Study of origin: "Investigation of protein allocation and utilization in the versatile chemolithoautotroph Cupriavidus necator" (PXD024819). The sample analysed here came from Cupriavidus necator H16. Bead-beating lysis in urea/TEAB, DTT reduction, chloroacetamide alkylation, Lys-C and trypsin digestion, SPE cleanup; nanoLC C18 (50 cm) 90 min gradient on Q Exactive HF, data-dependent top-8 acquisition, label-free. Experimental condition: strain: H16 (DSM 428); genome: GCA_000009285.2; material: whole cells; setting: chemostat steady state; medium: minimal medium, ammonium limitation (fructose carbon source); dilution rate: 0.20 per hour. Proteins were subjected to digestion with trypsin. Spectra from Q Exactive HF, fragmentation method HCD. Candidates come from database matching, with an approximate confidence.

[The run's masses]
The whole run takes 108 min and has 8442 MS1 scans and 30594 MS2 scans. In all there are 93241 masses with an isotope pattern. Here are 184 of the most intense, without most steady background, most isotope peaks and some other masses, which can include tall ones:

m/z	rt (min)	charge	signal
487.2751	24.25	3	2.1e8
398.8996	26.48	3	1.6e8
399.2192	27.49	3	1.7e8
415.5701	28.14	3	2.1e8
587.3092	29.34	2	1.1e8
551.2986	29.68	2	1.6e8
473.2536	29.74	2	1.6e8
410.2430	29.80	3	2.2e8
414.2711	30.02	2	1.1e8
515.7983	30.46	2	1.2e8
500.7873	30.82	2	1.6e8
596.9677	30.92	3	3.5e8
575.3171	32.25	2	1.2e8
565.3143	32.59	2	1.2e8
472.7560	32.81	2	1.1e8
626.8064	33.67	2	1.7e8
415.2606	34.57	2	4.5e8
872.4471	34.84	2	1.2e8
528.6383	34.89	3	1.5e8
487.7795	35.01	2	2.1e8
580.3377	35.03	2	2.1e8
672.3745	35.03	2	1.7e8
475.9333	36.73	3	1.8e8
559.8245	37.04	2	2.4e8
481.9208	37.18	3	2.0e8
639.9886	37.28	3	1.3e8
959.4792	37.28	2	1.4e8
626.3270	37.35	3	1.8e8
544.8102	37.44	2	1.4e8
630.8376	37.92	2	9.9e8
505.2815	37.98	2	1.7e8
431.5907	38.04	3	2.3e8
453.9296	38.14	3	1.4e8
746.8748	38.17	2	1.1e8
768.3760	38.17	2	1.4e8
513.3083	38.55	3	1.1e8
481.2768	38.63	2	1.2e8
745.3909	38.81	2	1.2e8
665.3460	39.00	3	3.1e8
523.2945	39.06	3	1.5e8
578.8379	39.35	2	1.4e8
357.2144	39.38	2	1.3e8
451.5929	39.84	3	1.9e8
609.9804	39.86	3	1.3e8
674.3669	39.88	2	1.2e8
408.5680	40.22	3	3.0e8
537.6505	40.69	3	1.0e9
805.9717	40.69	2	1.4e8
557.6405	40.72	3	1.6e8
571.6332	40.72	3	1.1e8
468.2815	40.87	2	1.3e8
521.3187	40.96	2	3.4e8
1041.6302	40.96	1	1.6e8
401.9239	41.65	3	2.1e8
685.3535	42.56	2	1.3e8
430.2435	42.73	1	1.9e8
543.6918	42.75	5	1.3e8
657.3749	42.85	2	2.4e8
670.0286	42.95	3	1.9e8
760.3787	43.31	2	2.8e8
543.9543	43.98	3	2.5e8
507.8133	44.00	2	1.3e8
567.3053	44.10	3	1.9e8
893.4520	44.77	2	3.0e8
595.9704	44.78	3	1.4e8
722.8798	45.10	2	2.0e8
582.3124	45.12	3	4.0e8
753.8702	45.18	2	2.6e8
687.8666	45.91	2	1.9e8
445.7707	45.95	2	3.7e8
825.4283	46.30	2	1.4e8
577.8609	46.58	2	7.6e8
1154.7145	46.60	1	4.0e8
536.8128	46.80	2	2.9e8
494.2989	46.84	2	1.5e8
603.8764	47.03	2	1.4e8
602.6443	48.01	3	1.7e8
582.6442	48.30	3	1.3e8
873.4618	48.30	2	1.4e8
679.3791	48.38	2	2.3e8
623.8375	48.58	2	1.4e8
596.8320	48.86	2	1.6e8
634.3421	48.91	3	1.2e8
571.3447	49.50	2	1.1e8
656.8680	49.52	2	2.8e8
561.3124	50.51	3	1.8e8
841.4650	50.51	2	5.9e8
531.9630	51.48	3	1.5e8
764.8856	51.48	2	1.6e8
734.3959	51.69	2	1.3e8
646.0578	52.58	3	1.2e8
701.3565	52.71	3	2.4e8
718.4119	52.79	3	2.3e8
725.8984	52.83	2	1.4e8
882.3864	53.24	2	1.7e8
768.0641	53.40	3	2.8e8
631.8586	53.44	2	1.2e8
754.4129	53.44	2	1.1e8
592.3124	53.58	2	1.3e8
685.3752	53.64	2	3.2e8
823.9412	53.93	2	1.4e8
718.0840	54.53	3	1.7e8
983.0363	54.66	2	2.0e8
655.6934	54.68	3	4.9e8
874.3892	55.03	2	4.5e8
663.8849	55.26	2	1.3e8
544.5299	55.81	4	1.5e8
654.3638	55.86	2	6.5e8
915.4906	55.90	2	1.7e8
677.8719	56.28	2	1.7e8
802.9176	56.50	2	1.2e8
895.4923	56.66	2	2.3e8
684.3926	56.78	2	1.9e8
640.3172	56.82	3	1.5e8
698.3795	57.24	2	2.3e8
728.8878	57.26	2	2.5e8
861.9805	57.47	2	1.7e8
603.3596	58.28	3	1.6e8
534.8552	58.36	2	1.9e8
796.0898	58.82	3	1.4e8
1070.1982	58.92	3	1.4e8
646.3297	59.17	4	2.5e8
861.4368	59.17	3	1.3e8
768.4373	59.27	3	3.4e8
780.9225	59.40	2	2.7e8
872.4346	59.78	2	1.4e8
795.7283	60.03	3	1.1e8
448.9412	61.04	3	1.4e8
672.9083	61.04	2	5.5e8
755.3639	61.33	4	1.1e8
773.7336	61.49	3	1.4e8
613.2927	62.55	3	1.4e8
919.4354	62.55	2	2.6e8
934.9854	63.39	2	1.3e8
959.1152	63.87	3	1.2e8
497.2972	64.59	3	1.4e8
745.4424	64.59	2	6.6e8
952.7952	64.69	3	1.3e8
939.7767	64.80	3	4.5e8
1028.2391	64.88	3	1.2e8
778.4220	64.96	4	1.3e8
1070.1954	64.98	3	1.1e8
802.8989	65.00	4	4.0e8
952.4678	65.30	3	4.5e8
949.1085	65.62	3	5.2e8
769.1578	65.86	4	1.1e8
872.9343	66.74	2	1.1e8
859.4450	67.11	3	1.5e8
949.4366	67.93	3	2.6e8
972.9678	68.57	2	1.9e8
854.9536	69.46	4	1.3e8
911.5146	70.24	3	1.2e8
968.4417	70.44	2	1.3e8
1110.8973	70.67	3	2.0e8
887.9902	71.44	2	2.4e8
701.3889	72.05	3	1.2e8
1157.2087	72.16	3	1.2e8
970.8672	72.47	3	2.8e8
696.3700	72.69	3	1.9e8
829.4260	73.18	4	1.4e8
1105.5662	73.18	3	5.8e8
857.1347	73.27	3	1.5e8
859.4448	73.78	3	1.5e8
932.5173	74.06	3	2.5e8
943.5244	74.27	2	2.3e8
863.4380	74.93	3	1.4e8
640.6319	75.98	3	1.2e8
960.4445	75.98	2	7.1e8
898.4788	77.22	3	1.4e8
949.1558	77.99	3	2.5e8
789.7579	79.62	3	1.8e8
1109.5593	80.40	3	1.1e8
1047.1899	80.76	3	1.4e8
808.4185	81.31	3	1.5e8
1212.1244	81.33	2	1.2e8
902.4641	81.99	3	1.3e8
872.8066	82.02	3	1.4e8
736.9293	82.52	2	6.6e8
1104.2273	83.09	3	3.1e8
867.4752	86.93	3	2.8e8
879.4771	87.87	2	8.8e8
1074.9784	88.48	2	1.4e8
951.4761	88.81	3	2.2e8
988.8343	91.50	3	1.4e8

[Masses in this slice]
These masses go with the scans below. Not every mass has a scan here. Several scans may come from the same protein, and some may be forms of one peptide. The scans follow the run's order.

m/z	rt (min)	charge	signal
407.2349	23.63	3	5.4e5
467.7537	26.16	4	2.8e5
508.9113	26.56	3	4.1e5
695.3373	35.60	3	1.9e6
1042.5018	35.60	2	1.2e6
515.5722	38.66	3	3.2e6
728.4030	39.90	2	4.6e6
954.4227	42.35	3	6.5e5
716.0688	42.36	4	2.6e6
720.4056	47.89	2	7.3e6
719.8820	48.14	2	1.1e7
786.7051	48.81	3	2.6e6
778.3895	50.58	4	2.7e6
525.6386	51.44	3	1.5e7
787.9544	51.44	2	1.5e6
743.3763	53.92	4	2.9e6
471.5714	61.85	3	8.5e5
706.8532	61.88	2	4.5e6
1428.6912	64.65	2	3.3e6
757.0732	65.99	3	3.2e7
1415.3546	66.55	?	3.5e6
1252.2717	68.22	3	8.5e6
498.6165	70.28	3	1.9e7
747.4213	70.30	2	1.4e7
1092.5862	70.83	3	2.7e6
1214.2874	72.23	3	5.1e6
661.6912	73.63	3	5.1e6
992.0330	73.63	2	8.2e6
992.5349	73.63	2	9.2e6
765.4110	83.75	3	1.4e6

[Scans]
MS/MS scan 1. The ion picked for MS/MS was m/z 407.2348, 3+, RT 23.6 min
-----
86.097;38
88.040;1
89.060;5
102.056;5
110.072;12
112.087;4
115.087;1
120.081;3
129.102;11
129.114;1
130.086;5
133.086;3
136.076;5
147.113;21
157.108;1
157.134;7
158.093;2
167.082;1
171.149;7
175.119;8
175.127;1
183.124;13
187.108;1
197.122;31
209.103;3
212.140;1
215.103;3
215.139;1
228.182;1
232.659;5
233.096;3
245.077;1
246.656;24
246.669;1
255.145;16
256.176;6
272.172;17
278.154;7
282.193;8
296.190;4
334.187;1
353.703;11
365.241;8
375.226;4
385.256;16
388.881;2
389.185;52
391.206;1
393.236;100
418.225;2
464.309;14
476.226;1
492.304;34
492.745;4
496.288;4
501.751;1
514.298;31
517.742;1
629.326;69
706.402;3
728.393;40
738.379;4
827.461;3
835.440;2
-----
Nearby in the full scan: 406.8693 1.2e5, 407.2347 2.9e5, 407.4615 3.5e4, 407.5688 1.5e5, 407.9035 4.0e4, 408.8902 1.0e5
Fragment matches: imm. L/I = 86.097, imm. D = 88.040, imm. E = 102.056, imm. H = 110.072, imm. R-NH3 = 112.087, b2-NH3 2+ = 120.081, a1 = 129.114, y1-H2O = 157.108, y1-NH3 = 158.093, y1 = 175.119, int(VD-CO) = 187.108, b3 2+ = 197.122, int(VD) = 215.103, a2 = 228.182, int(DE) = 245.077, b4 2+ = 246.656, y2-NH3 = 255.145, b2 = 256.176, y2 = 272.172, b5 2+ = 296.190, b6 2+ = 353.703, a3 = 365.241, b3-H2O = 375.226, y3 = 385.256, b3 = 393.236, b7 2+ = 418.225, a4 = 464.309, b4 = 492.304, y4-H2O = 496.288, y4 = 514.298, y5 = 629.326, b6 = 706.402, y6 = 728.393, y7 = 827.461, b7 = 835.440
Suggested sequence: RVHVVDELPR
Confidence in the match: confident, 99%
Competing matches: -
From: Acyl-CoA synthetase (H16_A2978, Q0K7G7)

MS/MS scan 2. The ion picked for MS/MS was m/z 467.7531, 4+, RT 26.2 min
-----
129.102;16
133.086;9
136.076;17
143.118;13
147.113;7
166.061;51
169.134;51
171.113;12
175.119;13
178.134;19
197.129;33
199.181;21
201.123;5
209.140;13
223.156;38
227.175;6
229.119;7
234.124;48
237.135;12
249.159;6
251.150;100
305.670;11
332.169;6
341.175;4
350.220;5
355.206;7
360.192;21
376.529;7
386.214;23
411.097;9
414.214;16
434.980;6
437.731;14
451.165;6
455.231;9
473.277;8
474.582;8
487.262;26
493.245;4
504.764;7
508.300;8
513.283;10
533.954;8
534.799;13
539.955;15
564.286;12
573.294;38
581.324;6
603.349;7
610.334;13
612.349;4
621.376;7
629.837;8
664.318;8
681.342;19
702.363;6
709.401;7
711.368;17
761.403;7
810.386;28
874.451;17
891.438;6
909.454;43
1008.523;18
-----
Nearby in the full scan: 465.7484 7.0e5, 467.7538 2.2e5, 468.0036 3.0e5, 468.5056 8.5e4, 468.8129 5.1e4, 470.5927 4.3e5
Fragment matches: imm. Y = 136.076, int(PV-CO) = 169.134, y1 = 175.119, int(PV) = 197.129, int(VE-CO) = 201.123, int(HV-CO) = 209.140, a2 = 223.156, int(VE) = 229.119, int(HV) = 237.135, b2 = 251.150, b5 2+ = 305.670, y7-H2O 2+ = 332.169, y7 2+ = 341.175, int(IHV) = 350.220, int(PVY) = 360.192, y4 = 386.214, int(YIH) = 414.214, y9 2+ = 455.231, int(PVYI) = 473.277, y13 3+ = 474.582, y5 = 487.262, y10 2+ = 504.764, int(VYIH) = 513.283, y15 3+ = 539.955, y11-H2O 2+ = 564.286, y11 2+ = 573.294, b5 = 610.334, y12 2+ = 629.837, y7-NH3 = 664.318, y7 = 681.342, y13-H2O 2+ = 702.363, int(PVYIHV) = 709.401, y13 2+ = 711.368, b14-H2O 2+ = 761.403, y8 = 810.386, y9-H2O = 891.438, y9 = 909.454, y10 = 1008.523
Suggested sequence: LHPVYIHVVEGHTGGPR
Confidence in the match: confident, 99%
Competing matches: -
From: Alkene reductase (H16_A1667, Q0KB25)

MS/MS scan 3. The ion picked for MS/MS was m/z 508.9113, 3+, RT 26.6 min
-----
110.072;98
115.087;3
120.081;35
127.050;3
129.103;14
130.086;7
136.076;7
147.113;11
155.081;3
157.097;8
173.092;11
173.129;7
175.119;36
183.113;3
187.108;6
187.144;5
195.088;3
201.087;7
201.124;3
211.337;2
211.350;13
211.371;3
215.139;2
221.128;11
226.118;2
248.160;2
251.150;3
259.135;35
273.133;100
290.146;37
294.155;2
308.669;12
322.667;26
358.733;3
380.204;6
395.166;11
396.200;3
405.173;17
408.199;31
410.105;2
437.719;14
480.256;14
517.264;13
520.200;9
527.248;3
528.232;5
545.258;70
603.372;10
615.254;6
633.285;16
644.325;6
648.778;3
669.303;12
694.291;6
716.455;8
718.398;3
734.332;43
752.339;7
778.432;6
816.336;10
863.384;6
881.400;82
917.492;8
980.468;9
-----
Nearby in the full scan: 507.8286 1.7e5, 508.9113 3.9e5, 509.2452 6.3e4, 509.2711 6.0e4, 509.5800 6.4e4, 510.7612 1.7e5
Fragment matches: imm. H = 110.072, imm. F = 120.081, int(GV-CO) = 129.103, int(GV) = 157.097, y1 = 175.119, int(TL-CO) = 187.144, b2 = 195.088, int(TL) = 215.139, b5 2+ = 273.133, y2 = 290.146, b3 = 294.155, b6 2+ = 322.667, a4 = 380.204, b7 2+ = 396.200, y3 = 405.173, b4 = 408.199, b8-H2O 2+ = 437.719, a5 = 517.264, y4 = 520.200, b5-H2O = 527.248, b5-NH3 = 528.232, b5 = 545.258, y5 = 633.285, b6 = 644.325, y6 = 734.332, y7-H2O = 863.384, y7 = 881.400, y8 = 980.468
Suggested sequence: HGVNHVFTLDDDR
Confidence in the match: confident, 99%
Competing matches: -
From: Acyl-CoA synthetase (H16_A2978, Q0K7G7)

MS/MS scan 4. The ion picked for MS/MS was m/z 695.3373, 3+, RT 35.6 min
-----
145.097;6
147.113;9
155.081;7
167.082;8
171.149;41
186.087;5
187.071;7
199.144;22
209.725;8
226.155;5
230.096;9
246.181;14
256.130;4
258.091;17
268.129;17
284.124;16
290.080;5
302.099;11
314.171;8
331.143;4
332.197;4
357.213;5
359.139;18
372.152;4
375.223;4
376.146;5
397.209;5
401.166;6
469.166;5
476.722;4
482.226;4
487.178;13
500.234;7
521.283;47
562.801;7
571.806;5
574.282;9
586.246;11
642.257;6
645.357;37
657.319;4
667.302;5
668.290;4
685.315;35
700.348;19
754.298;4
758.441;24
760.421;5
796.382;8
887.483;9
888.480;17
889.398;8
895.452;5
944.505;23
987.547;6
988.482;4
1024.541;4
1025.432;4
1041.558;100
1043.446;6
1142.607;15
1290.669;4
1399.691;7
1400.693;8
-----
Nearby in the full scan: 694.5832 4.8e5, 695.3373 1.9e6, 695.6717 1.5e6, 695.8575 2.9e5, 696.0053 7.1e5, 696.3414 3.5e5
Fragment matches: y1 = 147.113, int(PG) = 155.081, a2 = 171.149, int(GQ) = 186.087, int(GE) = 187.071, b2 = 199.144, int(PC(+57.02)-CO) = 230.096, y2 = 246.181, int(TPG) = 256.130, int(PC(+57.02)) = 258.091, int(PGE) = 284.124, int(DGE) = 302.099, b3 = 314.171, y3-H2O = 357.213, int(PC(+57.02)T) = 359.139, int(GEGQ) = 372.152, y3 = 375.223, int(PGEI) = 397.209, int(VDGE) = 401.166, b5-H2O = 482.226, b5 = 500.234, y10 2+ = 521.283, y11-H2O 2+ = 562.801, y11 2+ = 571.806, int(PC(+57.02)TPGE) = 642.257, y6 = 645.357, a7 = 657.319, b7-H2O = 667.302, b7-NH3 = 668.290, b7 = 685.315, y13 2+ = 700.348, y7 = 758.441, y8 = 887.483, y9 = 944.505, y10-NH3 = 1024.541, b10-H2O = 1025.432, y10 = 1041.558, b10 = 1043.446, y11 = 1142.607, y13 = 1399.691, y13 M+1 = 1400.693
Suggested sequence: VVDGEGQPC(+57.02)TPGEIGNVEVK
Confidence in the match: confident, 99%
Competing matches: -
From: Acyl-CoA synthetase (H16_A2978, Q0K7G7)

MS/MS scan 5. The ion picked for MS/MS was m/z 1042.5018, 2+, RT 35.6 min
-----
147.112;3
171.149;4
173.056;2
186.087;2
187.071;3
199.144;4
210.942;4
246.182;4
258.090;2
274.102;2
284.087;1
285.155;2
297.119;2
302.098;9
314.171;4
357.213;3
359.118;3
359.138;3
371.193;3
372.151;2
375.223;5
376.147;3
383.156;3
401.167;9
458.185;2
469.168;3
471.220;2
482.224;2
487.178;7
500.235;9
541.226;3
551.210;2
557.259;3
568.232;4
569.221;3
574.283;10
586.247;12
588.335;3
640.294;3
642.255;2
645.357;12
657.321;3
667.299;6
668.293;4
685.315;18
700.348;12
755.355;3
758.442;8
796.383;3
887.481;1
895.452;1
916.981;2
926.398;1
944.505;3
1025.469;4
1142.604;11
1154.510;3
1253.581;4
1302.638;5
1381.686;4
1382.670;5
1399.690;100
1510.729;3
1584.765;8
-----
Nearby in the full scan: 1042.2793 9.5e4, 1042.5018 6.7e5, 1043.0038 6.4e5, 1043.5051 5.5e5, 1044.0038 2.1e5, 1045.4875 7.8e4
The same neutral mass as scan 4, in a different charge state and at about the same time. Recurring here: that scan's y3, y6, y7, y8, y9, y11, y13 and y13 2+.
Fragment matches: y1 = 147.112, a2 = 171.149, int(DG) = 173.056, int(GQ) = 186.087, int(GE) = 187.071, b2 = 199.144, y2 = 246.182, int(PC(+57.02)) = 258.090, int(DGE-H2O) = 284.087, int(IGN) = 285.155, int(DGE) = 302.098, b3 = 314.171, y3-H2O = 357.213, int(DGEG) = 359.118, int(PC(+57.02)T) = 359.138, b4 = 371.193, int(GEGQ) = 372.151, y3 = 375.223, int(VDGE) = 401.167, b5-H2O = 482.224, b5 = 500.235, b6 = 557.259, y5 = 588.335, int(PC(+57.02)TPGE) = 642.255, y6 = 645.357, a7 = 657.321, b7-H2O = 667.299, b7-NH3 = 668.293, b7 = 685.315, y13 2+ = 700.348, y7 = 758.442, y8 = 887.481, y9 = 944.505, y11 = 1142.604, y12 = 1302.638, y13-H2O = 1381.686, y13-NH3 = 1382.670, y13 = 1399.690, y14-NH3 = 1510.729, y15 = 1584.765
Suggested sequence: VVDGEGQPC(+57.02)TPGEIGNVEVK
Confidence in the match: confident, 99%
Competing matches: -
From: Acyl-CoA synthetase (H16_A2978, Q0K7G7)

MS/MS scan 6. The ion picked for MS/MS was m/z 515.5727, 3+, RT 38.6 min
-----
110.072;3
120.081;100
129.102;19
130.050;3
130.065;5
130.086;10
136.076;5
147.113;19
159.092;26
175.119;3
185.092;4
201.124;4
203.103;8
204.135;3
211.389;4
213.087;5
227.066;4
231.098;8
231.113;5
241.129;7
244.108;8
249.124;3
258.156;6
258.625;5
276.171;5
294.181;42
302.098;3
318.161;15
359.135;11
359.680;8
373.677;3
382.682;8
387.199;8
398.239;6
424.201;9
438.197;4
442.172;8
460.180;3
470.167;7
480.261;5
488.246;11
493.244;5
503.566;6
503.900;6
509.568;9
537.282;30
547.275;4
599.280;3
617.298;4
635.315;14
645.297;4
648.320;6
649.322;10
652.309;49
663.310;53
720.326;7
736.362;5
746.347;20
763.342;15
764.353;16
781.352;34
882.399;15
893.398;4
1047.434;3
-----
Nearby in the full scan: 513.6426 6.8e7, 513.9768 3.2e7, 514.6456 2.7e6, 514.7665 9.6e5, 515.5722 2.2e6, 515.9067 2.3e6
Fragment matches: imm. F = 120.081, y1-H2O = 129.102, y1-NH3 = 130.086, y1 = 147.113, imm. W = 159.092, int(TE-CO) = 203.103, int(TE-H2O) = 213.087, int(TE) = 231.098, int(FT-H2O) = 231.113, b2-NH3 = 241.129, int(GW) = 244.108, int(FT) = 249.124, b2 = 258.156, b4 2+ = 258.625, y2-H2O = 276.171, y2 = 294.181, int(EDG) = 302.098, int(DGW) = 359.135, b6-H2O 2+ = 373.677, b6 2+ = 382.682, b3 = 387.199, b7-H2O 2+ = 438.197, y3 = 480.261, precursor-H2O 3+ = 509.568, y4 = 537.282, a5 = 635.315, b5-H2O = 645.297, y5 = 652.309, b5 = 663.310, a6 = 736.362, b6-H2O = 746.347, y6-H2O = 763.342, b6 = 764.353, y6 = 781.352, y7 = 882.399, b7 = 893.398, b9-H2O = 1047.434
Suggested sequence: TREEFTEDGWFK
Confidence in the match: confident, 99%
Competing matches: -
From: Acyl-CoA synthetase (H16_A2978, Q0K7G7)

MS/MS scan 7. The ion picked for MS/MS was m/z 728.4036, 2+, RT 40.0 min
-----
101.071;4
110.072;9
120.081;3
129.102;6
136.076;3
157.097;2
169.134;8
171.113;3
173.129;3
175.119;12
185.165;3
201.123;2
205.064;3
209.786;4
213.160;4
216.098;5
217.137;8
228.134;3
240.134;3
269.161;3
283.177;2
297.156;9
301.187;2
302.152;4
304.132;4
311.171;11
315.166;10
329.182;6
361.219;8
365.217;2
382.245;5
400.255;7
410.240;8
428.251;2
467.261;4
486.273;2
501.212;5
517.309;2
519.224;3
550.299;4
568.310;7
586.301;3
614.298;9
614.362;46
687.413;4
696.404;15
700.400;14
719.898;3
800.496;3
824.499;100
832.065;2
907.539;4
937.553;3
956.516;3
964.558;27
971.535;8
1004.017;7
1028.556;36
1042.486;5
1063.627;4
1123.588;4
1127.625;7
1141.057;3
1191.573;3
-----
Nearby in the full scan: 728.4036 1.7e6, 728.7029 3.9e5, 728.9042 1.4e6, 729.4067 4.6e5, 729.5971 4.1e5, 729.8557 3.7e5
Fragment matches: int(VG-CO) = 129.102, int(VG) = 157.097, b2 = 171.113, int(TV-CO) = 173.129, y1 = 175.119, int(TV) = 201.123, int(GM(+15.99)) = 205.064, int(GGT) = 216.098, b3 = 228.134, a4 = 301.187, int(VGM(+15.99)) = 304.132, b4-H2O = 311.171, int(GGTV) = 315.166, b4 = 329.182, y3 = 361.219, int(PLPG) = 365.217, a5 = 400.255, b5-H2O = 410.240, b5 = 428.251, b6-H2O = 467.261, y9 2+ = 486.273, y5 = 517.309, b7-CH4SO = 568.310, b7-H2O = 614.298, y6 = 614.362, precursor-CH4SO 2+ = 696.404, y8 = 824.499, y9-CH4SO = 907.539, y10-CH4SO = 964.558, y9 = 971.535, y10 = 1028.556, y11-CH4SO = 1063.627, y11 = 1127.625
Suggested sequence: IGGTVGM(+15.99)PLPGVSVR
Confidence in the match: confident, 99%
Competing matches: -
From: Acyl-CoA synthetase (H16_A2978, Q0K7G7)

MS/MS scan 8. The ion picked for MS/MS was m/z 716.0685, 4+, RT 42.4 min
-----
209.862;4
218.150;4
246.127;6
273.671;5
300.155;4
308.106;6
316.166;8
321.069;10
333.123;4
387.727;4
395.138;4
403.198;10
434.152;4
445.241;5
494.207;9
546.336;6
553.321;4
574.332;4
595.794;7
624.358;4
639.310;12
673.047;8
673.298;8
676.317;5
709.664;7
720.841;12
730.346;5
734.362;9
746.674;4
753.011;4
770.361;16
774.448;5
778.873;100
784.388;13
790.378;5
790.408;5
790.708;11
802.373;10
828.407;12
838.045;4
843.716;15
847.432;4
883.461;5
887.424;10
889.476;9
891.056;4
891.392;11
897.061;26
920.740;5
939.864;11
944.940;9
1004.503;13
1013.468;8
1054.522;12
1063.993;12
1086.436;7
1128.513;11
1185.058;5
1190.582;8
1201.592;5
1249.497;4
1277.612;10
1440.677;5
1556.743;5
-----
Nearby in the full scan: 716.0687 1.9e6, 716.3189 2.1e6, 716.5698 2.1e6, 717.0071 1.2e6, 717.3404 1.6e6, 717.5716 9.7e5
Fragment matches: y2 = 218.150, y5 2+ = 273.671, b3 = 333.123, y7 2+ = 387.727, int(C(+57.02)C(+57.02)I) = 434.152, y8 2+ = 445.241, y5 = 546.336, y10 2+ = 595.794, y11 2+ = 639.310, y22 4+ = 673.047, y22 4+ M+1 = 673.298, y18 3+ = 709.664, y12 2+ = 720.841, y7 = 774.448, y20 3+ = 790.378, y20 3+ M+1 = 790.708, y13 2+ = 802.373, y21 3+ = 843.716, y15 2+ = 887.424, y8 = 889.476, y22 3+ = 897.061, y23 3+ = 920.740, y16 2+ = 944.940, y9 = 1004.503, y17 2+ = 1013.468, y18 2+ = 1063.993, y19 2+ = 1128.513, y20 2+ = 1185.058, y10 = 1190.582, y11 = 1277.612, y12 = 1440.677
Suggested sequence: TAC(+57.02)C(+57.02)IETHDGLYYSWDDLDRATAK
Confidence in the match: confident, 99%
Competing matches: -
From: Acyl-CoA synthetase (H16_A2978, Q0K7G7)

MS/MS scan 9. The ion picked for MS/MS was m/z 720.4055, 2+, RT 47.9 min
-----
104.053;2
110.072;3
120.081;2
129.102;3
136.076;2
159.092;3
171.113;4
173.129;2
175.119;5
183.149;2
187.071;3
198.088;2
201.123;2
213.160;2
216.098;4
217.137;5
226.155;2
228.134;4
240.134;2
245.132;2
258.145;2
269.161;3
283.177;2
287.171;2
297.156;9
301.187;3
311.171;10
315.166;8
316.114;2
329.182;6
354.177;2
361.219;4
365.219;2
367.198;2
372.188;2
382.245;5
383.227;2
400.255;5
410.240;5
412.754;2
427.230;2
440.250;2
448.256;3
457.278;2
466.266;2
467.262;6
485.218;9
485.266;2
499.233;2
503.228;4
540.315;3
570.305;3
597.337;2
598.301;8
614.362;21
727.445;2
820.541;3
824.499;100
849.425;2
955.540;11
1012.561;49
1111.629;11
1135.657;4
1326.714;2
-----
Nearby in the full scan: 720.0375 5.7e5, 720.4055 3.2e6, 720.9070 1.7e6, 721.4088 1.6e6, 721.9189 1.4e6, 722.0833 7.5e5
Relative to scan 7, the neutral mass is about 16.00 Da lighter. Shared peaks include that scan's b2, b3, b4, y1, y3, y6 and y8. Moved by the same mass: scan 7's y9 to 955.540, y10 to 1012.561, y11 to 1111.629.
Fragment matches: imm. M = 104.053, b2 = 171.113, int(TV-CO) = 173.129, y1 = 175.119, int(GGT-H2O) = 198.088, int(TV) = 201.123, int(GGT) = 216.098, b3 = 228.134, int(GTV-H2O) = 240.134, int(GTV) = 258.145, a4 = 301.187, b4-H2O = 311.171, int(GGTV) = 315.166, b4 = 329.182, y3 = 361.219, int(PLPG) = 365.219, b5-H2O = 410.240, y8 2+ = 412.754, int(PGVSV) = 440.250, b6-H2O = 467.262, y6-NH3 = 597.337, b7-H2O = 598.301, y6 = 614.362, y7 = 727.445, y8 = 824.499, y9 = 955.540, y10 = 1012.561, y11 = 1111.629, y14 = 1326.714
Suggested sequence: IGGTVGMPLPGVSVR
Confidence in the match: confident, 99%
Competing matches: -
From: Acyl-CoA synthetase (H16_A2978, Q0K7G7)

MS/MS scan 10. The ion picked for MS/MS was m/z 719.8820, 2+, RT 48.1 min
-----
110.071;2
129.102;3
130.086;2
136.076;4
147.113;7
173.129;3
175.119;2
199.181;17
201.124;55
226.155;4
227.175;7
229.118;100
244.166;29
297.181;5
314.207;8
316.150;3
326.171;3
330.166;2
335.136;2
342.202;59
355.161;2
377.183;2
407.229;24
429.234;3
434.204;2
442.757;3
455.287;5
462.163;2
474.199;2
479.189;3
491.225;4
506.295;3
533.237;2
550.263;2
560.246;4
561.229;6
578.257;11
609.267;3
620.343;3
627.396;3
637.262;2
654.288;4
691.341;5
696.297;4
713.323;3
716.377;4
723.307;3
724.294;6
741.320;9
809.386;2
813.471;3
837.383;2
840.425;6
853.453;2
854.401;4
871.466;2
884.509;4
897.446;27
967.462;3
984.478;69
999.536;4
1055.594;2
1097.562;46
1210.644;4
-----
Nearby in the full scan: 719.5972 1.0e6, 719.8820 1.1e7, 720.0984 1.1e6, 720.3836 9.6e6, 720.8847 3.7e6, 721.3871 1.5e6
Fragment matches: y1-H2O = 129.102, y1-NH3 = 130.086, imm. Y = 136.076, y1 = 147.113, int(LI-CO) = 199.181, a2 = 201.124, y2-H2O = 226.155, int(LI) = 227.175, b2 = 229.118, y2 = 244.166, a3 = 314.207, int(GYN) = 335.136, b3 = 342.202, int(YNV) = 377.183, y3 = 407.229, int(GYNV) = 434.204, b4 = 455.287, y4 = 506.295, y5 = 620.343, y7 = 840.425, y8 = 897.446, y9 = 984.478, y10 = 1097.562, y11 = 1210.644
Suggested sequence: DLIISGGYNVYPK
Confidence in the match: confident, 99%
Competing matches: -
From: Acyl-CoA synthetase (H16_A2978, Q0K7G7)

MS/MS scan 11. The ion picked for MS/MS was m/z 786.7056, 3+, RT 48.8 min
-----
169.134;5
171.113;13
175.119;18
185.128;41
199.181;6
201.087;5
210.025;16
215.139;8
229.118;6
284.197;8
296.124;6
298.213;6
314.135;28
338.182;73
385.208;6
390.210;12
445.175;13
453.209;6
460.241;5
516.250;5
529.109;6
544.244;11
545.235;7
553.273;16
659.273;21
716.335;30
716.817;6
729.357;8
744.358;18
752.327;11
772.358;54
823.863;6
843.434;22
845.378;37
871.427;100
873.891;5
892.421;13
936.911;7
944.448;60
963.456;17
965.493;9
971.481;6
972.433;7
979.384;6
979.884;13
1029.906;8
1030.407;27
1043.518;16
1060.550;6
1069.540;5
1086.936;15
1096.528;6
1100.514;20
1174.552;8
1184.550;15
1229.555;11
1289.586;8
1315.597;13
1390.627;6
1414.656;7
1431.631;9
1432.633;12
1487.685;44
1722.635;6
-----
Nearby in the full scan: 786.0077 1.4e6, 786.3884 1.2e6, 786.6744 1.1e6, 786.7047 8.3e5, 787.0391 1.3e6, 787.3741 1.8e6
Fragment matches: y1 = 175.119, int(VE) = 229.118, int(PTD-H2O) = 296.124, int(PTD) = 314.135, y3 = 390.210, int(PTDM) = 445.175, int(PTDMV) = 544.244, b5 = 545.235, y4 = 553.273, b6 = 659.273, y5 = 716.335, b7 = 772.358, a8 = 843.434, y6 = 845.378, b8 = 871.427, y7 = 944.448, y8 = 1043.518, b10 = 1069.540, y9 = 1174.552, b11 = 1184.550, y10 = 1289.586, b12 = 1315.597, y11 = 1390.627, b13 = 1414.656, y12 = 1487.685
Suggested sequence: SRADDNLVPTDMVVEYYSQR
Confidence in the match: confident, 99%
Competing matches: -
From: Alkene reductase (H16_A1667, Q0KB25)

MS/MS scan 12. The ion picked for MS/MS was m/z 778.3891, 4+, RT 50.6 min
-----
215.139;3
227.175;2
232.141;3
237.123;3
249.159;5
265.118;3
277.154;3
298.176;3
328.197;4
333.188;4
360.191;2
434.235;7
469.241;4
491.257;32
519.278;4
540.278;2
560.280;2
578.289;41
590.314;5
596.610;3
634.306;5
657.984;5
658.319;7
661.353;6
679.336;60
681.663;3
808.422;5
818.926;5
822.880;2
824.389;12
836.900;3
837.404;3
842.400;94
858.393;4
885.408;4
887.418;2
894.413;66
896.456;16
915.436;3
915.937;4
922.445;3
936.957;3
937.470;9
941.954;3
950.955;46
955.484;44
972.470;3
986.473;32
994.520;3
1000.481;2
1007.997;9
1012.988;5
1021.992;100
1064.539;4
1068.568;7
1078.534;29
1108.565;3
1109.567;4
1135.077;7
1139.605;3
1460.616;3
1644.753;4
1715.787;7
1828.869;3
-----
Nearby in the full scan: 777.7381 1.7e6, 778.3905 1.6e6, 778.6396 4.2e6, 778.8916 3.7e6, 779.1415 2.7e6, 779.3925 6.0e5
Fragment matches: int(IL) = 227.175, y2 = 232.141, int(YT-CO) = 237.123, int(LY-CO) = 249.159, int(YT) = 265.118, int(LY) = 277.154, b4 = 328.197, y3 = 333.188, y4 = 434.235, y9-H2O 2+ = 469.241, y5 = 491.257, b6 = 540.278, y6-H2O = 560.280, y6 = 578.289, b17 3+ = 596.610, b18 3+ = 634.306, b19 3+ = 657.984, b19 3+ M+1 = 658.319, y7 = 679.336, b20 3+ = 681.663, y8-H2O = 824.389, b16 2+ = 836.900, b16 2+ M+1 = 837.404, y8 = 842.400, b17-H2O 2+ = 885.408, b9 = 887.418, b17 2+ = 894.413, y9-H2O = 937.470, b18-H2O 2+ = 941.954, b18 2+ = 950.955, y9 = 955.484, b19 2+ = 986.473, b20-H2O 2+ = 1012.988, b20 2+ = 1021.992, y10 = 1068.568, b21 2+ = 1078.534, b22 2+ = 1135.077, y11 = 1139.605
Suggested sequence: AAGKPDAFETVARQDDDLAAILYTSGTTGR
Confidence in the match: confident, 99%
Competing matches: -
From: Acyl-CoA synthetase (H16_A2978, Q0K7G7)

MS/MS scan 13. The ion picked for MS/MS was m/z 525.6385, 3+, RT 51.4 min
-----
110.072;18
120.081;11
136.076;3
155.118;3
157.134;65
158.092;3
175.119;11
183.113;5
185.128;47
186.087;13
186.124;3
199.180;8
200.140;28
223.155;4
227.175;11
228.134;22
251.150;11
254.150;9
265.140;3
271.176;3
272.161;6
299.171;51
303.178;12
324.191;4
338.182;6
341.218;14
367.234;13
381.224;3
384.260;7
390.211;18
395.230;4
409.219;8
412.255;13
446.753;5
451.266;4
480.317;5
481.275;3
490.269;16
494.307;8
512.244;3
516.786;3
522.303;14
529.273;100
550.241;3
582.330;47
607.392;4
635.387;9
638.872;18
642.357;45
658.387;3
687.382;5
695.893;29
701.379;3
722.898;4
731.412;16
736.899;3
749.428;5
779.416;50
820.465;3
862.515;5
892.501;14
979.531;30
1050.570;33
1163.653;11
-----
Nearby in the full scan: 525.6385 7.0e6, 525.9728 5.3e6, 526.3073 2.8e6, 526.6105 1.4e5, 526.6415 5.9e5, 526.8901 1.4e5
Fragment matches: imm. H = 110.072, a2 = 157.134, y1-NH3 = 158.092, y1 = 175.119, b2 = 185.128, int(AN) = 186.087, int(LL-CO) = 199.180, int(NL-CO) = 200.140, int(LH-CO) = 223.155, int(LL) = 227.175, int(NL) = 228.134, int(LH) = 251.150, int(LAS-H2O) = 254.150, y5 2+ = 265.140, a3 = 271.176, int(LAS) = 272.161, b3 = 299.171, y3 = 303.178, int(SLH) = 338.182, int(NLL) = 341.218, a4 = 384.260, y7 2+ = 390.211, b4-NH3 = 395.230, int(ASLH) = 409.219, b4 = 412.255, y8 2+ = 446.753, int(SLHL) = 451.266, y9 2+ = 490.269, y5-NH3 = 512.244, y10-H2O 2+ = 516.786, y5 = 529.273, y11 2+ = 582.330, y12 2+ = 638.872, y6 = 642.357, y13-NH3 2+ = 687.382, y13 2+ = 695.893, y14-NH3 2+ = 722.898, y14 2+ = 731.412, y7 = 779.416, y8 = 892.501, y9 = 979.531, y10 = 1050.570, y11 = 1163.653
Suggested sequence: LANLLASLHLPEGAR
Confidence in the match: confident, 99%
Competing matches: -
From: Acyl-CoA synthetase (H16_A2978, Q0K7G7)

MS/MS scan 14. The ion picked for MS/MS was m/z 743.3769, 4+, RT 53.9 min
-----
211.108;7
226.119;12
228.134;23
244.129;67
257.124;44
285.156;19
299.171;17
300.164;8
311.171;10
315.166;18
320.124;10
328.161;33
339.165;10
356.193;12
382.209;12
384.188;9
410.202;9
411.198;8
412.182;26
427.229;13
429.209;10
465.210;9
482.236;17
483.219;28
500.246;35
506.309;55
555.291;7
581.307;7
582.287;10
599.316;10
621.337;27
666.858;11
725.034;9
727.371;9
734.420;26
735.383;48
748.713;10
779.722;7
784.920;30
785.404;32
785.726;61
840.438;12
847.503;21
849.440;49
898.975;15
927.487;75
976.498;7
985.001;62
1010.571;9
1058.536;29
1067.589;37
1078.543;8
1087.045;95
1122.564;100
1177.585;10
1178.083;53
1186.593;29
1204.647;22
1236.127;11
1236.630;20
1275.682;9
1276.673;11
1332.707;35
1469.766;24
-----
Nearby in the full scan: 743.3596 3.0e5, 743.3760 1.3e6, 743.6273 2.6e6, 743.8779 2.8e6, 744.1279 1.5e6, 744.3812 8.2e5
Fragment matches: b3-H2O = 226.119, int(VQ) = 228.134, b3 = 244.129, int(AAN) = 257.124, int(NAV) = 285.156, int(AVQ) = 299.171, y5 2+ = 311.171, b4 = 315.166, int(GFD) = 320.124, int(AAAN) = 328.161, int(ANAV) = 356.193, b5-H2O = 411.198, b5-NH3 = 412.182, b5 = 429.209, b6-H2O = 482.236, b6-NH3 = 483.219, b6 = 500.246, y4 = 506.309, b7-H2O = 581.307, b7-NH3 = 582.287, b7 = 599.316, y5 = 621.337, y12 2+ = 666.858, y20 3+ = 725.034, b8 = 727.371, y6 = 734.420, y13 2+ = 735.383, y21 3+ = 748.713, y14 2+ = 784.920, y15-H2O 2+ = 840.438, y7 = 847.503, y15 2+ = 849.440, y16 2+ = 898.975, y17 2+ = 927.487, y18 2+ = 985.001, y8 = 1010.571, y19 2+ = 1058.536, y9 = 1067.589, y20 2+ = 1087.045, y21 2+ = 1122.564, y22-H2O 2+ = 1177.585, y22-NH3 2+ = 1178.083, y22 2+ = 1186.593, y10 = 1204.647, y23 2+ = 1236.127, y23 2+ M+1 = 1236.630, y11 = 1275.682, y12 = 1332.707, y13 = 1469.766
Suggested sequence: TAAANAVQAGFDGVEVHGAHGYLLDAFLR
Confidence in the match: confident, 99%
Competing matches: -
From: Alkene reductase (H16_A1667, Q0KB25)

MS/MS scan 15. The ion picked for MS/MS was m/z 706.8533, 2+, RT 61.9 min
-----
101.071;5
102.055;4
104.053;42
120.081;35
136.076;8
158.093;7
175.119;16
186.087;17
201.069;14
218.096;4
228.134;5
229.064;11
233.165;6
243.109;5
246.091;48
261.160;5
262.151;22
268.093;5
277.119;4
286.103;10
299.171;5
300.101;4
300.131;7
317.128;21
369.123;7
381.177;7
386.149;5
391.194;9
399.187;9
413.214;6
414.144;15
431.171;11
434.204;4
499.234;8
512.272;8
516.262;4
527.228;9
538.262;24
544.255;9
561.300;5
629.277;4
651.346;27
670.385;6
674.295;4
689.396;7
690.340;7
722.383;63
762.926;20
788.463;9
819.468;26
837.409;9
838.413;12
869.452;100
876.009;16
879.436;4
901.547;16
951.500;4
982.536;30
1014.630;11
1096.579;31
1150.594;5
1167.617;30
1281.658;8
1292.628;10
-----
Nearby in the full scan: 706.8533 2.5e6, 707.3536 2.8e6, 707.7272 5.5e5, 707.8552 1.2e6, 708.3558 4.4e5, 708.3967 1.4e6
Fragment matches: imm. E = 102.055, imm. M = 104.053, imm. F = 120.081, y1-NH3 = 158.093, y1 = 175.119, int(NA) = 186.087, a2 = 218.096, int(NL) = 228.134, b2-NH3 = 229.064, int(LF-CO) = 233.165, b2 = 246.091, int(LF) = 261.160, y2 = 262.151, int(FE) = 277.119, int(ANL) = 299.171, b3-NH3 = 300.101, int(NAN) = 300.131, b3 = 317.128, y3 = 391.194, int(NANL) = 413.214, b4-NH3 = 414.144, b4 = 431.171, a5 = 516.262, b5-NH3 = 527.228, y4 = 538.262, b5 = 544.255, y5 = 651.346, b6-NH3 = 674.295, y6 = 722.383, y7 = 869.452, y8 = 982.536, y9 = 1096.579, y10-NH3 = 1150.594, y10 = 1167.617, y11 = 1281.658
Suggested sequence: MNANLFALFESR
Confidence in the match: confident, 99%
Competing matches: -
From: Acyl-CoA synthetase (H16_A2978, Q0K7G7)

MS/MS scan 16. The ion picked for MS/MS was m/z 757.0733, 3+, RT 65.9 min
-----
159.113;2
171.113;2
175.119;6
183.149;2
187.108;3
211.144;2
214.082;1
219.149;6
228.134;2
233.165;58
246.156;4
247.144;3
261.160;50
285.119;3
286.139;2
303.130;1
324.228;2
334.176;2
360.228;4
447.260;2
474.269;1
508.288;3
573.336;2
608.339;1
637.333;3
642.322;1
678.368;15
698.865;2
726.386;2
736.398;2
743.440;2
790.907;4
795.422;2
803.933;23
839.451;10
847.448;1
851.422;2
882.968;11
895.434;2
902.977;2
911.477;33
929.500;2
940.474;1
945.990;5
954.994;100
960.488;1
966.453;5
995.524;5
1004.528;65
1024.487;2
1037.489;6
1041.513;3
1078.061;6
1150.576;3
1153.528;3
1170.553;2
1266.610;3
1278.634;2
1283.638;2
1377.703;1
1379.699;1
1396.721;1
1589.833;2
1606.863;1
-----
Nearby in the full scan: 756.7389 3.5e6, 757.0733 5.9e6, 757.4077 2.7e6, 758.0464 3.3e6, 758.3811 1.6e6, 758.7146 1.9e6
Fragment matches: int(VS-CO) = 159.113, y1 = 175.119, int(PL-CO) = 183.149, int(VS) = 187.108, int(PL) = 211.144, int(FV-CO) = 219.149, a2 = 233.165, int(FV) = 247.144, b2 = 261.160, int(SGSA) = 303.130, int(PLL) = 324.228, int(FVS) = 334.176, b3 = 360.228, b4 = 447.260, y10 2+ = 642.322, y5 = 678.368, y11 2+ = 698.865, y13-NH3 2+ = 795.422, y13 2+ = 803.933, y14 2+ = 839.451, y15 2+ = 882.968, y16 2+ = 911.477, y17-H2O 2+ = 945.990, y17 2+ = 954.994, y18-H2O 2+ = 995.524, y18 2+ = 1004.528, y8-NH3 = 1024.487, y8 = 1041.513, y19 2+ = 1078.061, y9-NH3 = 1153.528, y9 = 1170.553, y10-NH3 = 1266.610, y10 = 1283.638, y11-NH3 = 1379.699, y11 = 1396.721, y13-NH3 = 1589.833, y13 = 1606.863
Suggested sequence: LFVSGSAPLLLETFDAFRER isolated at M+1
Confidence in the match: confident, 99%
Competing matches: -
From: Acyl-CoA synthetase (H16_A2978, Q0K7G7)

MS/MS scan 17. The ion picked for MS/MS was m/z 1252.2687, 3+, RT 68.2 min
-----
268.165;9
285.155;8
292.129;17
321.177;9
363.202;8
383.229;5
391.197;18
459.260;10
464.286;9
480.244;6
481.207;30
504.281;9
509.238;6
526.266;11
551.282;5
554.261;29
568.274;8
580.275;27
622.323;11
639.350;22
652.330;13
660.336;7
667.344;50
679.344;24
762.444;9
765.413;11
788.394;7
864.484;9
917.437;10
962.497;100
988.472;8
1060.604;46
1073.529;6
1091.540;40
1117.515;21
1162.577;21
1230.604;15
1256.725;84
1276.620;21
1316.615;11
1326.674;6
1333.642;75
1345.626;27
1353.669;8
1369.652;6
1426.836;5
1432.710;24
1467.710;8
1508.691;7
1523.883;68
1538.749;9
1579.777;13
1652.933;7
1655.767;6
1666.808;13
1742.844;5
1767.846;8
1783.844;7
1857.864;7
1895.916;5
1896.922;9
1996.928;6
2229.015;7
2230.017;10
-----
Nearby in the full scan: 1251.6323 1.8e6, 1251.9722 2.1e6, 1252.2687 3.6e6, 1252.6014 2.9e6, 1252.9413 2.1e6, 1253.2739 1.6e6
Fragment matches: b3 = 292.129, y3 = 321.177, a4 = 363.202, int(PSVV) = 383.229, b4 = 391.197, y4 = 481.207, a5 = 526.266, b5 = 554.261, y5 = 580.275, a6 = 639.350, int(PLNTAY) = 660.336, b6 = 667.344, y6 = 679.344, y9 = 962.497, y10-H2O = 1073.529, y10 = 1091.540, y11 = 1162.577, y12 = 1276.620, y13-NH3 = 1316.615, b12 = 1326.674, y13 = 1333.642, y14 = 1432.710, y15 = 1579.777, y16 = 1742.844, b16 = 1783.844, y17 = 1857.864, b17 = 1896.922
Suggested sequence: AGYVYLPLNTAYQEAEIDYFVGNAEPSVVVC(+57.02)SSK isolated at M+1
Confidence in the match: probable, 95%
Competing matches: -
From: Acyl-CoA synthetase (H16_A2978, Q0K7G7)

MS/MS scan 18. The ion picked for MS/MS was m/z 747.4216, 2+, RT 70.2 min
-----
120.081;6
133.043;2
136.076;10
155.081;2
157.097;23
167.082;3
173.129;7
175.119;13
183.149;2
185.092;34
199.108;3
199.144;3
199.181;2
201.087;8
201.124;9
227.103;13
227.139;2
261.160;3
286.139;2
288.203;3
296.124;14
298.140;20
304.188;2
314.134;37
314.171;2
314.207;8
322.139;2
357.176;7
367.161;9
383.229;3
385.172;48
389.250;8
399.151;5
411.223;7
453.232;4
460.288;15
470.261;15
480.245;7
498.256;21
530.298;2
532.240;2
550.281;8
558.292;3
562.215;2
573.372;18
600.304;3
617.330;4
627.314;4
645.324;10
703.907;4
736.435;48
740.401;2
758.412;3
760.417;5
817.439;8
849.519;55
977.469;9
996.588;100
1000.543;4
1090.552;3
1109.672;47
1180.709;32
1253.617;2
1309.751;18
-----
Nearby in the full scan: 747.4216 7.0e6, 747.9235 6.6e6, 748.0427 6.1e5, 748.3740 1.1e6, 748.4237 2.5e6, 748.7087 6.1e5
Fragment matches: imm. F = 120.081, imm. Y = 136.076, a2 = 157.097, b2-H2O = 167.082, y1 = 175.119, b2 = 185.092, int(PE-CO) = 199.108, int(EA) = 201.087, int(PE) = 227.103, int(LF) = 261.160, a3 = 286.139, y2 = 288.203, b3-H2O = 296.124, int(PEA) = 298.140, b3 = 314.134, int(EAL) = 314.171, a4 = 357.176, b4-H2O = 367.161, b4 = 385.172, y3 = 389.250, int(PEAL) = 411.223, y4 = 460.288, a5 = 470.261, b5-H2O = 480.245, b5 = 498.256, int(PEALF) = 558.292, y5 = 573.372, a6 = 617.330, b6-H2O = 627.314, b6 = 645.324, y12 2+ = 703.907, y6 = 736.435, b7-H2O = 740.401, b7 = 758.412, y7 = 849.519, y8 = 996.588, y9 = 1109.672, y10 = 1180.709, y11 = 1309.751
Suggested sequence: SPEALFLYLATLR
Confidence in the match: confident, 99%
Competing matches: -
From: Acyl-CoA synthetase (H16_A2978, Q0K7G7)
Another precursor seems to contribute: SILLPDADYYIC(+57.02)GPIPFMR, 3+, precursor 747.71. Ions: b2 = 201.124, b3 = 314.207, y4 = 550.281, y6 = 760.417, y7 = 817.439, y8 = 977.469, y9 = 1090.552, y10 = 1253.617

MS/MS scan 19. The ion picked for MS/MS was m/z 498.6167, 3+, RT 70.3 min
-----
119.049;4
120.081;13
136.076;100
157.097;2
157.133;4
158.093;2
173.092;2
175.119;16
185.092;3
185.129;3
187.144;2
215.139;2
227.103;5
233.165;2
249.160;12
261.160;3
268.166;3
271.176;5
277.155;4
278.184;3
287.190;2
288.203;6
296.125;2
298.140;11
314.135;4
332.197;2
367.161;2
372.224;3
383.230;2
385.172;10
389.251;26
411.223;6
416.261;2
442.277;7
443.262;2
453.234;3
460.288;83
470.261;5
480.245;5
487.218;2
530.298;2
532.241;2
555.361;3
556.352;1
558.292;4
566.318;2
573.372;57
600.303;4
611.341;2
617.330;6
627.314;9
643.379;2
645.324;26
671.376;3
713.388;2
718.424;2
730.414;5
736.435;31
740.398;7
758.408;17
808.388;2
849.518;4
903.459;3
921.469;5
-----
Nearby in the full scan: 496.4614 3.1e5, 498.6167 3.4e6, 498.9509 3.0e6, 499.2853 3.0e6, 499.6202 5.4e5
Same neutral mass as scan 18, at another charge and at about the same time. The peaks in common include that scan's b7, y1, y2, y3, y4, y5, y6 and y7.
Fragment matches: imm. F = 120.081, imm. Y = 136.076, a2 = 157.097, int(AL-CO) = 157.133, y1-NH3 = 158.093, int(AT) = 173.092, y1 = 175.119, b2 = 185.092, int(AL) = 185.129, int(TL-CO) = 187.144, int(TL) = 215.139, int(PE) = 227.103, int(LF-CO) = 233.165, int(LY-CO) = 249.160, int(LF) = 261.160, y2-NH3 = 271.176, int(LY) = 277.155, y5-H2O 2+ = 278.184, y5 2+ = 287.190, y2 = 288.203, b3-H2O = 296.125, int(PEA) = 298.140, b3 = 314.135, int(ALF) = 332.197, b4-H2O = 367.161, y3-NH3 = 372.224, b4 = 385.172, y3 = 389.251, int(PEAL) = 411.223, y7-H2O 2+ = 416.261, y4-H2O = 442.277, y4-NH3 = 443.262, y4 = 460.288, b5-H2O = 480.245, y5-H2O = 555.361, int(PEALF) = 558.292, y5 = 573.372, a6 = 617.330, b6-H2O = 627.314, b6 = 645.324, int(PEALFL) = 671.376, y6-H2O = 718.424, a7 = 730.414, y6 = 736.435, b7-H2O = 740.398, b7 = 758.408, y7 = 849.518, b8-H2O = 903.459, b8 = 921.469
Suggested sequence: SPEALFLYLATLR
Confidence in the match: confident, 99%
Competing matches: -
From: Acyl-CoA synthetase (H16_A2978, Q0K7G7)

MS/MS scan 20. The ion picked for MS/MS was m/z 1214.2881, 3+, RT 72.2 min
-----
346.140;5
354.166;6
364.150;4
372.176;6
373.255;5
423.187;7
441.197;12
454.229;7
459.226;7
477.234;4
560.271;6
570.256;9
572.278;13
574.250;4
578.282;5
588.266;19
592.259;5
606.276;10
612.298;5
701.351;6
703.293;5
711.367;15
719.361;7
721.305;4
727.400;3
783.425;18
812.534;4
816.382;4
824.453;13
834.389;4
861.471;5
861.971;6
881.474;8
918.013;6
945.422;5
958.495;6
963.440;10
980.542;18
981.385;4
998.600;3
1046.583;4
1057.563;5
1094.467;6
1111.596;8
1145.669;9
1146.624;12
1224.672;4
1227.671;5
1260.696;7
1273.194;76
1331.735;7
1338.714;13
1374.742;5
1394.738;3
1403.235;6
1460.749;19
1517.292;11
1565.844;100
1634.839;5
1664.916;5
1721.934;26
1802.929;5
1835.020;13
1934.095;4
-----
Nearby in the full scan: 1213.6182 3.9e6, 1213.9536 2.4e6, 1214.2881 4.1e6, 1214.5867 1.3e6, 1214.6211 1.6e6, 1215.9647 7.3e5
Fragment matches: int(ESF-H2O) = 346.140, b3-H2O = 354.166, int(ESF) = 364.150, b3 = 372.176, y3 = 373.255, b4-H2O = 441.197, int(PGVAE) = 454.229, int(IESF) = 477.234, a5 = 578.282, b5-H2O = 588.266, b5 = 606.276, b6-H2O = 701.351, b6 = 719.361, y15 2+ = 783.425, y8 = 812.534, b7-H2O = 816.382, y16-NH3 2+ = 824.453, b7 = 834.389, y17 2+ = 861.471, y17 2+ M+1 = 861.971, y18 2+ = 918.013, b8-H2O = 945.422, b8 = 963.440, y10 = 998.600, y21 2+ = 1046.583, b9 = 1094.467, y11 = 1145.669, y23 2+ = 1146.624, y25 2+ = 1224.672, y12 = 1260.696, y26 2+ = 1273.194, y13 = 1331.735, y27 2+ = 1338.714, y28 2+ = 1403.235, y29 2+ = 1460.749, y30 2+ = 1517.292, y15 = 1565.844, y16 = 1664.916, y17 = 1721.934, y18 = 1835.020, y19 = 1934.095
Suggested sequence: EIESFIDEMPGVAESAVIGVPHADFGEAVVAVVVR isolated at M+2
Confidence in the match: confident, 99%
Competing matches: -
From: Acyl-CoA synthetase (H16_A2978, Q0K7G7)

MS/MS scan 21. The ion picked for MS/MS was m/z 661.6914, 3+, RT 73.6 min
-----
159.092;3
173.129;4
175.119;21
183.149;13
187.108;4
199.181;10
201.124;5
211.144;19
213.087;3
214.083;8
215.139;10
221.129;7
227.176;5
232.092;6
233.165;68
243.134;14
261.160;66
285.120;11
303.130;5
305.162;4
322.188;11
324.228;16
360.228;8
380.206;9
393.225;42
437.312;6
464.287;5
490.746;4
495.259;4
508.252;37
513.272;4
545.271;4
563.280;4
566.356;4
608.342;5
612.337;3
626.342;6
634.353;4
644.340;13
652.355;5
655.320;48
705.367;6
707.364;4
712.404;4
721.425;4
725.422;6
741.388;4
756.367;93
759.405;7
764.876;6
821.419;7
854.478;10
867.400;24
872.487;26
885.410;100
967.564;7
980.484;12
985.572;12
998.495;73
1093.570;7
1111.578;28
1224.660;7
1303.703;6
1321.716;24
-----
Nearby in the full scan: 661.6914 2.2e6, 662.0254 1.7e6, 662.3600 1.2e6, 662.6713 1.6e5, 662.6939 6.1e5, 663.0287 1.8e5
Fragment matches: y1 = 175.119, int(PL-CO) = 183.149, int(VS) = 187.108, int(LL-CO) = 199.181, int(PL) = 211.144, int(SGS-H2O) = 214.083, int(LE-CO) = 215.139, int(LL) = 227.176, int(SGS) = 232.092, a2 = 233.165, int(LE) = 243.134, b2 = 261.160, int(SGSA) = 303.130, y2-NH3 = 305.162, y2 = 322.188, int(PLL) = 324.228, b3 = 360.228, y3 = 393.225, int(PLLL) = 437.312, y8-H2O 2+ = 490.746, y4 = 508.252, int(PLLLE) = 566.356, b7-H2O = 644.340, y11-H2O 2+ = 652.355, y5 = 655.320, b8-H2O = 741.388, y6 = 756.367, b8 = 759.405, b9-H2O = 854.478, y7-H2O = 867.400, b9 = 872.487, y7 = 885.410, b10-H2O = 967.564, y8-H2O = 980.484, b10 = 985.572, y8 = 998.495, y9-H2O = 1093.570, y9 = 1111.578, y10 = 1224.660, y11-H2O = 1303.703, y11 = 1321.716
Suggested sequence: LFVSGSAPLLLETFDAFR
Confidence in the match: confident, 99%
Competing matches: -
From: Acyl-CoA synthetase (H16_A2978, Q0K7G7)

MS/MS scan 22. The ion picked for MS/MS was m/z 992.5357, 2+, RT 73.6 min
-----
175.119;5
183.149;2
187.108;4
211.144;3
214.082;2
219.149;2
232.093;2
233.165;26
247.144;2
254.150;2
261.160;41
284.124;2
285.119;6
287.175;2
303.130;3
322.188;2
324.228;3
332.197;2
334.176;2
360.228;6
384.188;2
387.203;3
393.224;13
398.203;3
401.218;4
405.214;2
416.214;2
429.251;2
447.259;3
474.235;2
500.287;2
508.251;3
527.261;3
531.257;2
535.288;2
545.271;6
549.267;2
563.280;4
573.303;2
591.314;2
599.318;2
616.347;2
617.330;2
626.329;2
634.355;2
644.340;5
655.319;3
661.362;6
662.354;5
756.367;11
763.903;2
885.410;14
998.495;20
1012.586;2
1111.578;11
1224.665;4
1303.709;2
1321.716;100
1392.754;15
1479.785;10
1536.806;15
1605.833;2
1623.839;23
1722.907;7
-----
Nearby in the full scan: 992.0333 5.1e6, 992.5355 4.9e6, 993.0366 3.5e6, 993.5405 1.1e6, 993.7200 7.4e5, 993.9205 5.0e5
Fragment matches: y1 = 175.119, int(PL-CO) = 183.149, int(VS) = 187.108, int(PL) = 211.144, int(SGS-H2O) = 214.082, int(FV-CO) = 219.149, int(SGS) = 232.093, a2 = 233.165, int(FV) = 247.144, b2 = 261.160, int(SGSA) = 303.130, y2 = 322.188, int(PLL) = 324.228, int(FVS) = 334.176, b3 = 360.228, y3 = 393.224, b4-H2O = 429.251, b4 = 447.259, y4 = 508.251, b6-H2O = 573.303, b6 = 591.314, a7 = 634.355, b7-H2O = 644.340, y5 = 655.319, y11 2+ = 661.362, b7 = 662.354, y6 = 756.367, y7 = 885.410, y8 = 998.495, y9 = 1111.578, y10 = 1224.665, y11-H2O = 1303.709, y11 = 1321.716, y12 = 1392.754, y13 = 1479.785, y14 = 1536.806, y15-H2O = 1605.833, y15 = 1623.839, y16 = 1722.907
Suggested sequence: LFVSGSAPLLLETFDAFR isolated at M+1
Confidence in the match: confident, 99%
Competing matches: -
From: Acyl-CoA synthetase (H16_A2978, Q0K7G7)

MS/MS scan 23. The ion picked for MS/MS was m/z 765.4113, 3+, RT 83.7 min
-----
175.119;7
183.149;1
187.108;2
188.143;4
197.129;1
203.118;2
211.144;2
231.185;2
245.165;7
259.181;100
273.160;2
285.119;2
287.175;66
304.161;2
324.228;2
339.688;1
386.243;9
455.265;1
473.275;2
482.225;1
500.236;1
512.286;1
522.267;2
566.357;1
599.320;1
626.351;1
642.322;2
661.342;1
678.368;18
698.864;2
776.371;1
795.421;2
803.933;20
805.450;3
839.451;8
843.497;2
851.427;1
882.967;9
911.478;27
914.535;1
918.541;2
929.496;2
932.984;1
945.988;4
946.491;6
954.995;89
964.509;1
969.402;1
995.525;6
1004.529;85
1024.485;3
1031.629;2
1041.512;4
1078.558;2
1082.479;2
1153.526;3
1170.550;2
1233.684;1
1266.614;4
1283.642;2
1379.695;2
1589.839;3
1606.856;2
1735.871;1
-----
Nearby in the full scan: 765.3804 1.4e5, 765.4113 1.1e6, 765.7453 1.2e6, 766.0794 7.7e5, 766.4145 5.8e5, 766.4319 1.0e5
Fragment matches: y1 = 175.119, int(PL-CO) = 183.149, int(VS) = 187.108, int(PL) = 211.144, a2 = 259.181, b2 = 287.175, y2 = 304.161, int(PLL) = 324.228, y5 2+ = 339.688, b3 = 386.243, b4-H2O = 455.265, b4 = 473.275, b5-H2O = 512.286, int(PLLLE) = 566.357, b6-H2O = 599.320, y10 2+ = 642.322, y5-NH3 = 661.342, y5 = 678.368, y11 2+ = 698.864, y6-NH3 = 776.371, y13-NH3 2+ = 795.421, y13 2+ = 803.933, y14 2+ = 839.451, y15 2+ = 882.967, y16 2+ = 911.478, y17-H2O 2+ = 945.988, y17-H2O 2+ M+1 = 946.491, y17 2+ = 954.995, y18-H2O 2+ = 995.525, y18 2+ = 1004.529, y8-NH3 = 1024.485, y8 = 1041.512, y9-NH3 = 1153.526, y9 = 1170.550, y10-NH3 = 1266.614, y10 = 1283.642, y11-NH3 = 1379.695, y13-NH3 = 1589.839, y13 = 1606.856
Suggested sequence: (+26.02)-LFVSGSAPLLLETFDAFRER
Confidence in the match: probable, 85%
Competing matches: -
From: Acyl-CoA synthetase (H16_A2978, Q0K7G7)

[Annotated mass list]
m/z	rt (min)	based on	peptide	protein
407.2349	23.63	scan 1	RVHVVDELPR	Acyl-CoA synthetase (Q0K7G7)
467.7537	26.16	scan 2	LHPVYIHVVEGHTGGPR	Alkene reductase (Q0KB25)
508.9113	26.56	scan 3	HGVNHVFTLDDDR	Acyl-CoA synthetase (Q0K7G7)
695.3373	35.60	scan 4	VVDGEGQPC(+57.02)TPGEIGNVEVK	Acyl-CoA synthetase (Q0K7G7)
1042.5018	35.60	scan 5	VVDGEGQPC(+57.02)TPGEIGNVEVK	Acyl-CoA synthetase (Q0K7G7)
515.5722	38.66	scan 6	TREEFTEDGWFK	Acyl-CoA synthetase (Q0K7G7)
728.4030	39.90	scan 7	IGGTVGM(+15.99)PLPGVSVR	Acyl-CoA synthetase (Q0K7G7)
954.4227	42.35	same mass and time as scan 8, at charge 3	TAC(+57.02)C(+57.02)IETHDGLYYSWDDLDRATAK	Acyl-CoA synthetase (Q0K7G7)
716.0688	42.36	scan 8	TAC(+57.02)C(+57.02)IETHDGLYYSWDDLDRATAK	Acyl-CoA synthetase (Q0K7G7)
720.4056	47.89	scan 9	IGGTVGMPLPGVSVR	Acyl-CoA synthetase (Q0K7G7)
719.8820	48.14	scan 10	DLIISGGYNVYPK	Acyl-CoA synthetase (Q0K7G7)
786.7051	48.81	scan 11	SRADDNLVPTDMVVEYYSQR	Alkene reductase (Q0KB25)
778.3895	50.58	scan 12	AAGKPDAFETVARQDDDLAAILYTSGTTGR	Acyl-CoA synthetase (Q0K7G7)
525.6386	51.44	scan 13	LANLLASLHLPEGAR	Acyl-CoA synthetase (Q0K7G7)
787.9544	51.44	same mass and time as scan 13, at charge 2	LANLLASLHLPEGAR	Acyl-CoA synthetase (Q0K7G7)
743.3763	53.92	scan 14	TAAANAVQAGFDGVEVHGAHGYLLDAFLR	Alkene reductase (Q0KB25)
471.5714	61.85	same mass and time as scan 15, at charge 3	MNANLFALFESR	Acyl-CoA synthetase (Q0K7G7)
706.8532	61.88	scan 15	MNANLFALFESR	Acyl-CoA synthetase (Q0K7G7)
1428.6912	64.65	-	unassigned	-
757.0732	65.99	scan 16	LFVSGSAPLLLETFDAFRER isolated at M+1	Acyl-CoA synthetase (Q0K7G7)
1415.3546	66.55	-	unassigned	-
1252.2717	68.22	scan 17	AGYVYLPLNTAYQEAEIDYFVGNAEPSVVVC(+57.02)SSK isolated at M+1	Acyl-CoA synthetase (Q0K7G7)
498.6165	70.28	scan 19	SPEALFLYLATLR	Acyl-CoA synthetase (Q0K7G7)
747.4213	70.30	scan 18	SPEALFLYLATLR	Acyl-CoA synthetase (Q0K7G7)
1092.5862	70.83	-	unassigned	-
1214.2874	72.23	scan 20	EIESFIDEMPGVAESAVIGVPHADFGEAVVAVVVR isolated at M+2	Acyl-CoA synthetase (Q0K7G7)
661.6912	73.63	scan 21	LFVSGSAPLLLETFDAFR	Acyl-CoA synthetase (Q0K7G7)
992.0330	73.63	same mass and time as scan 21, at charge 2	LFVSGSAPLLLETFDAFR	Acyl-CoA synthetase (Q0K7G7)
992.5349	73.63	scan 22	LFVSGSAPLLLETFDAFR isolated at M+1	Acyl-CoA synthetase (Q0K7G7)
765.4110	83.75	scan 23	(+26.02)-LFVSGSAPLLLETFDAFRER	Acyl-CoA synthetase (Q0K7G7)

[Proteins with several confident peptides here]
- Scans 1, 3, 4, 5, 6, 7, 8, 9, 10, 12, 13, 15, 16, 17, 18, 19, 20, 21, 22 and 23: 15 peptides of Acyl-CoA synthetase (H16_A2978, Q0K7G7). These scans cover residues 45-56, 62-100, 108-154, 166-178, 186-215, 318-337, 367-401, 416-427, 460-507 and 534-543 of its 561 residues.
- Scans 2, 11 and 14: 3 peptides of Alkene reductase (H16_A1667, Q0KB25). These scans cover residues 36-55, 168-196 and 265-281 of its 369 residues.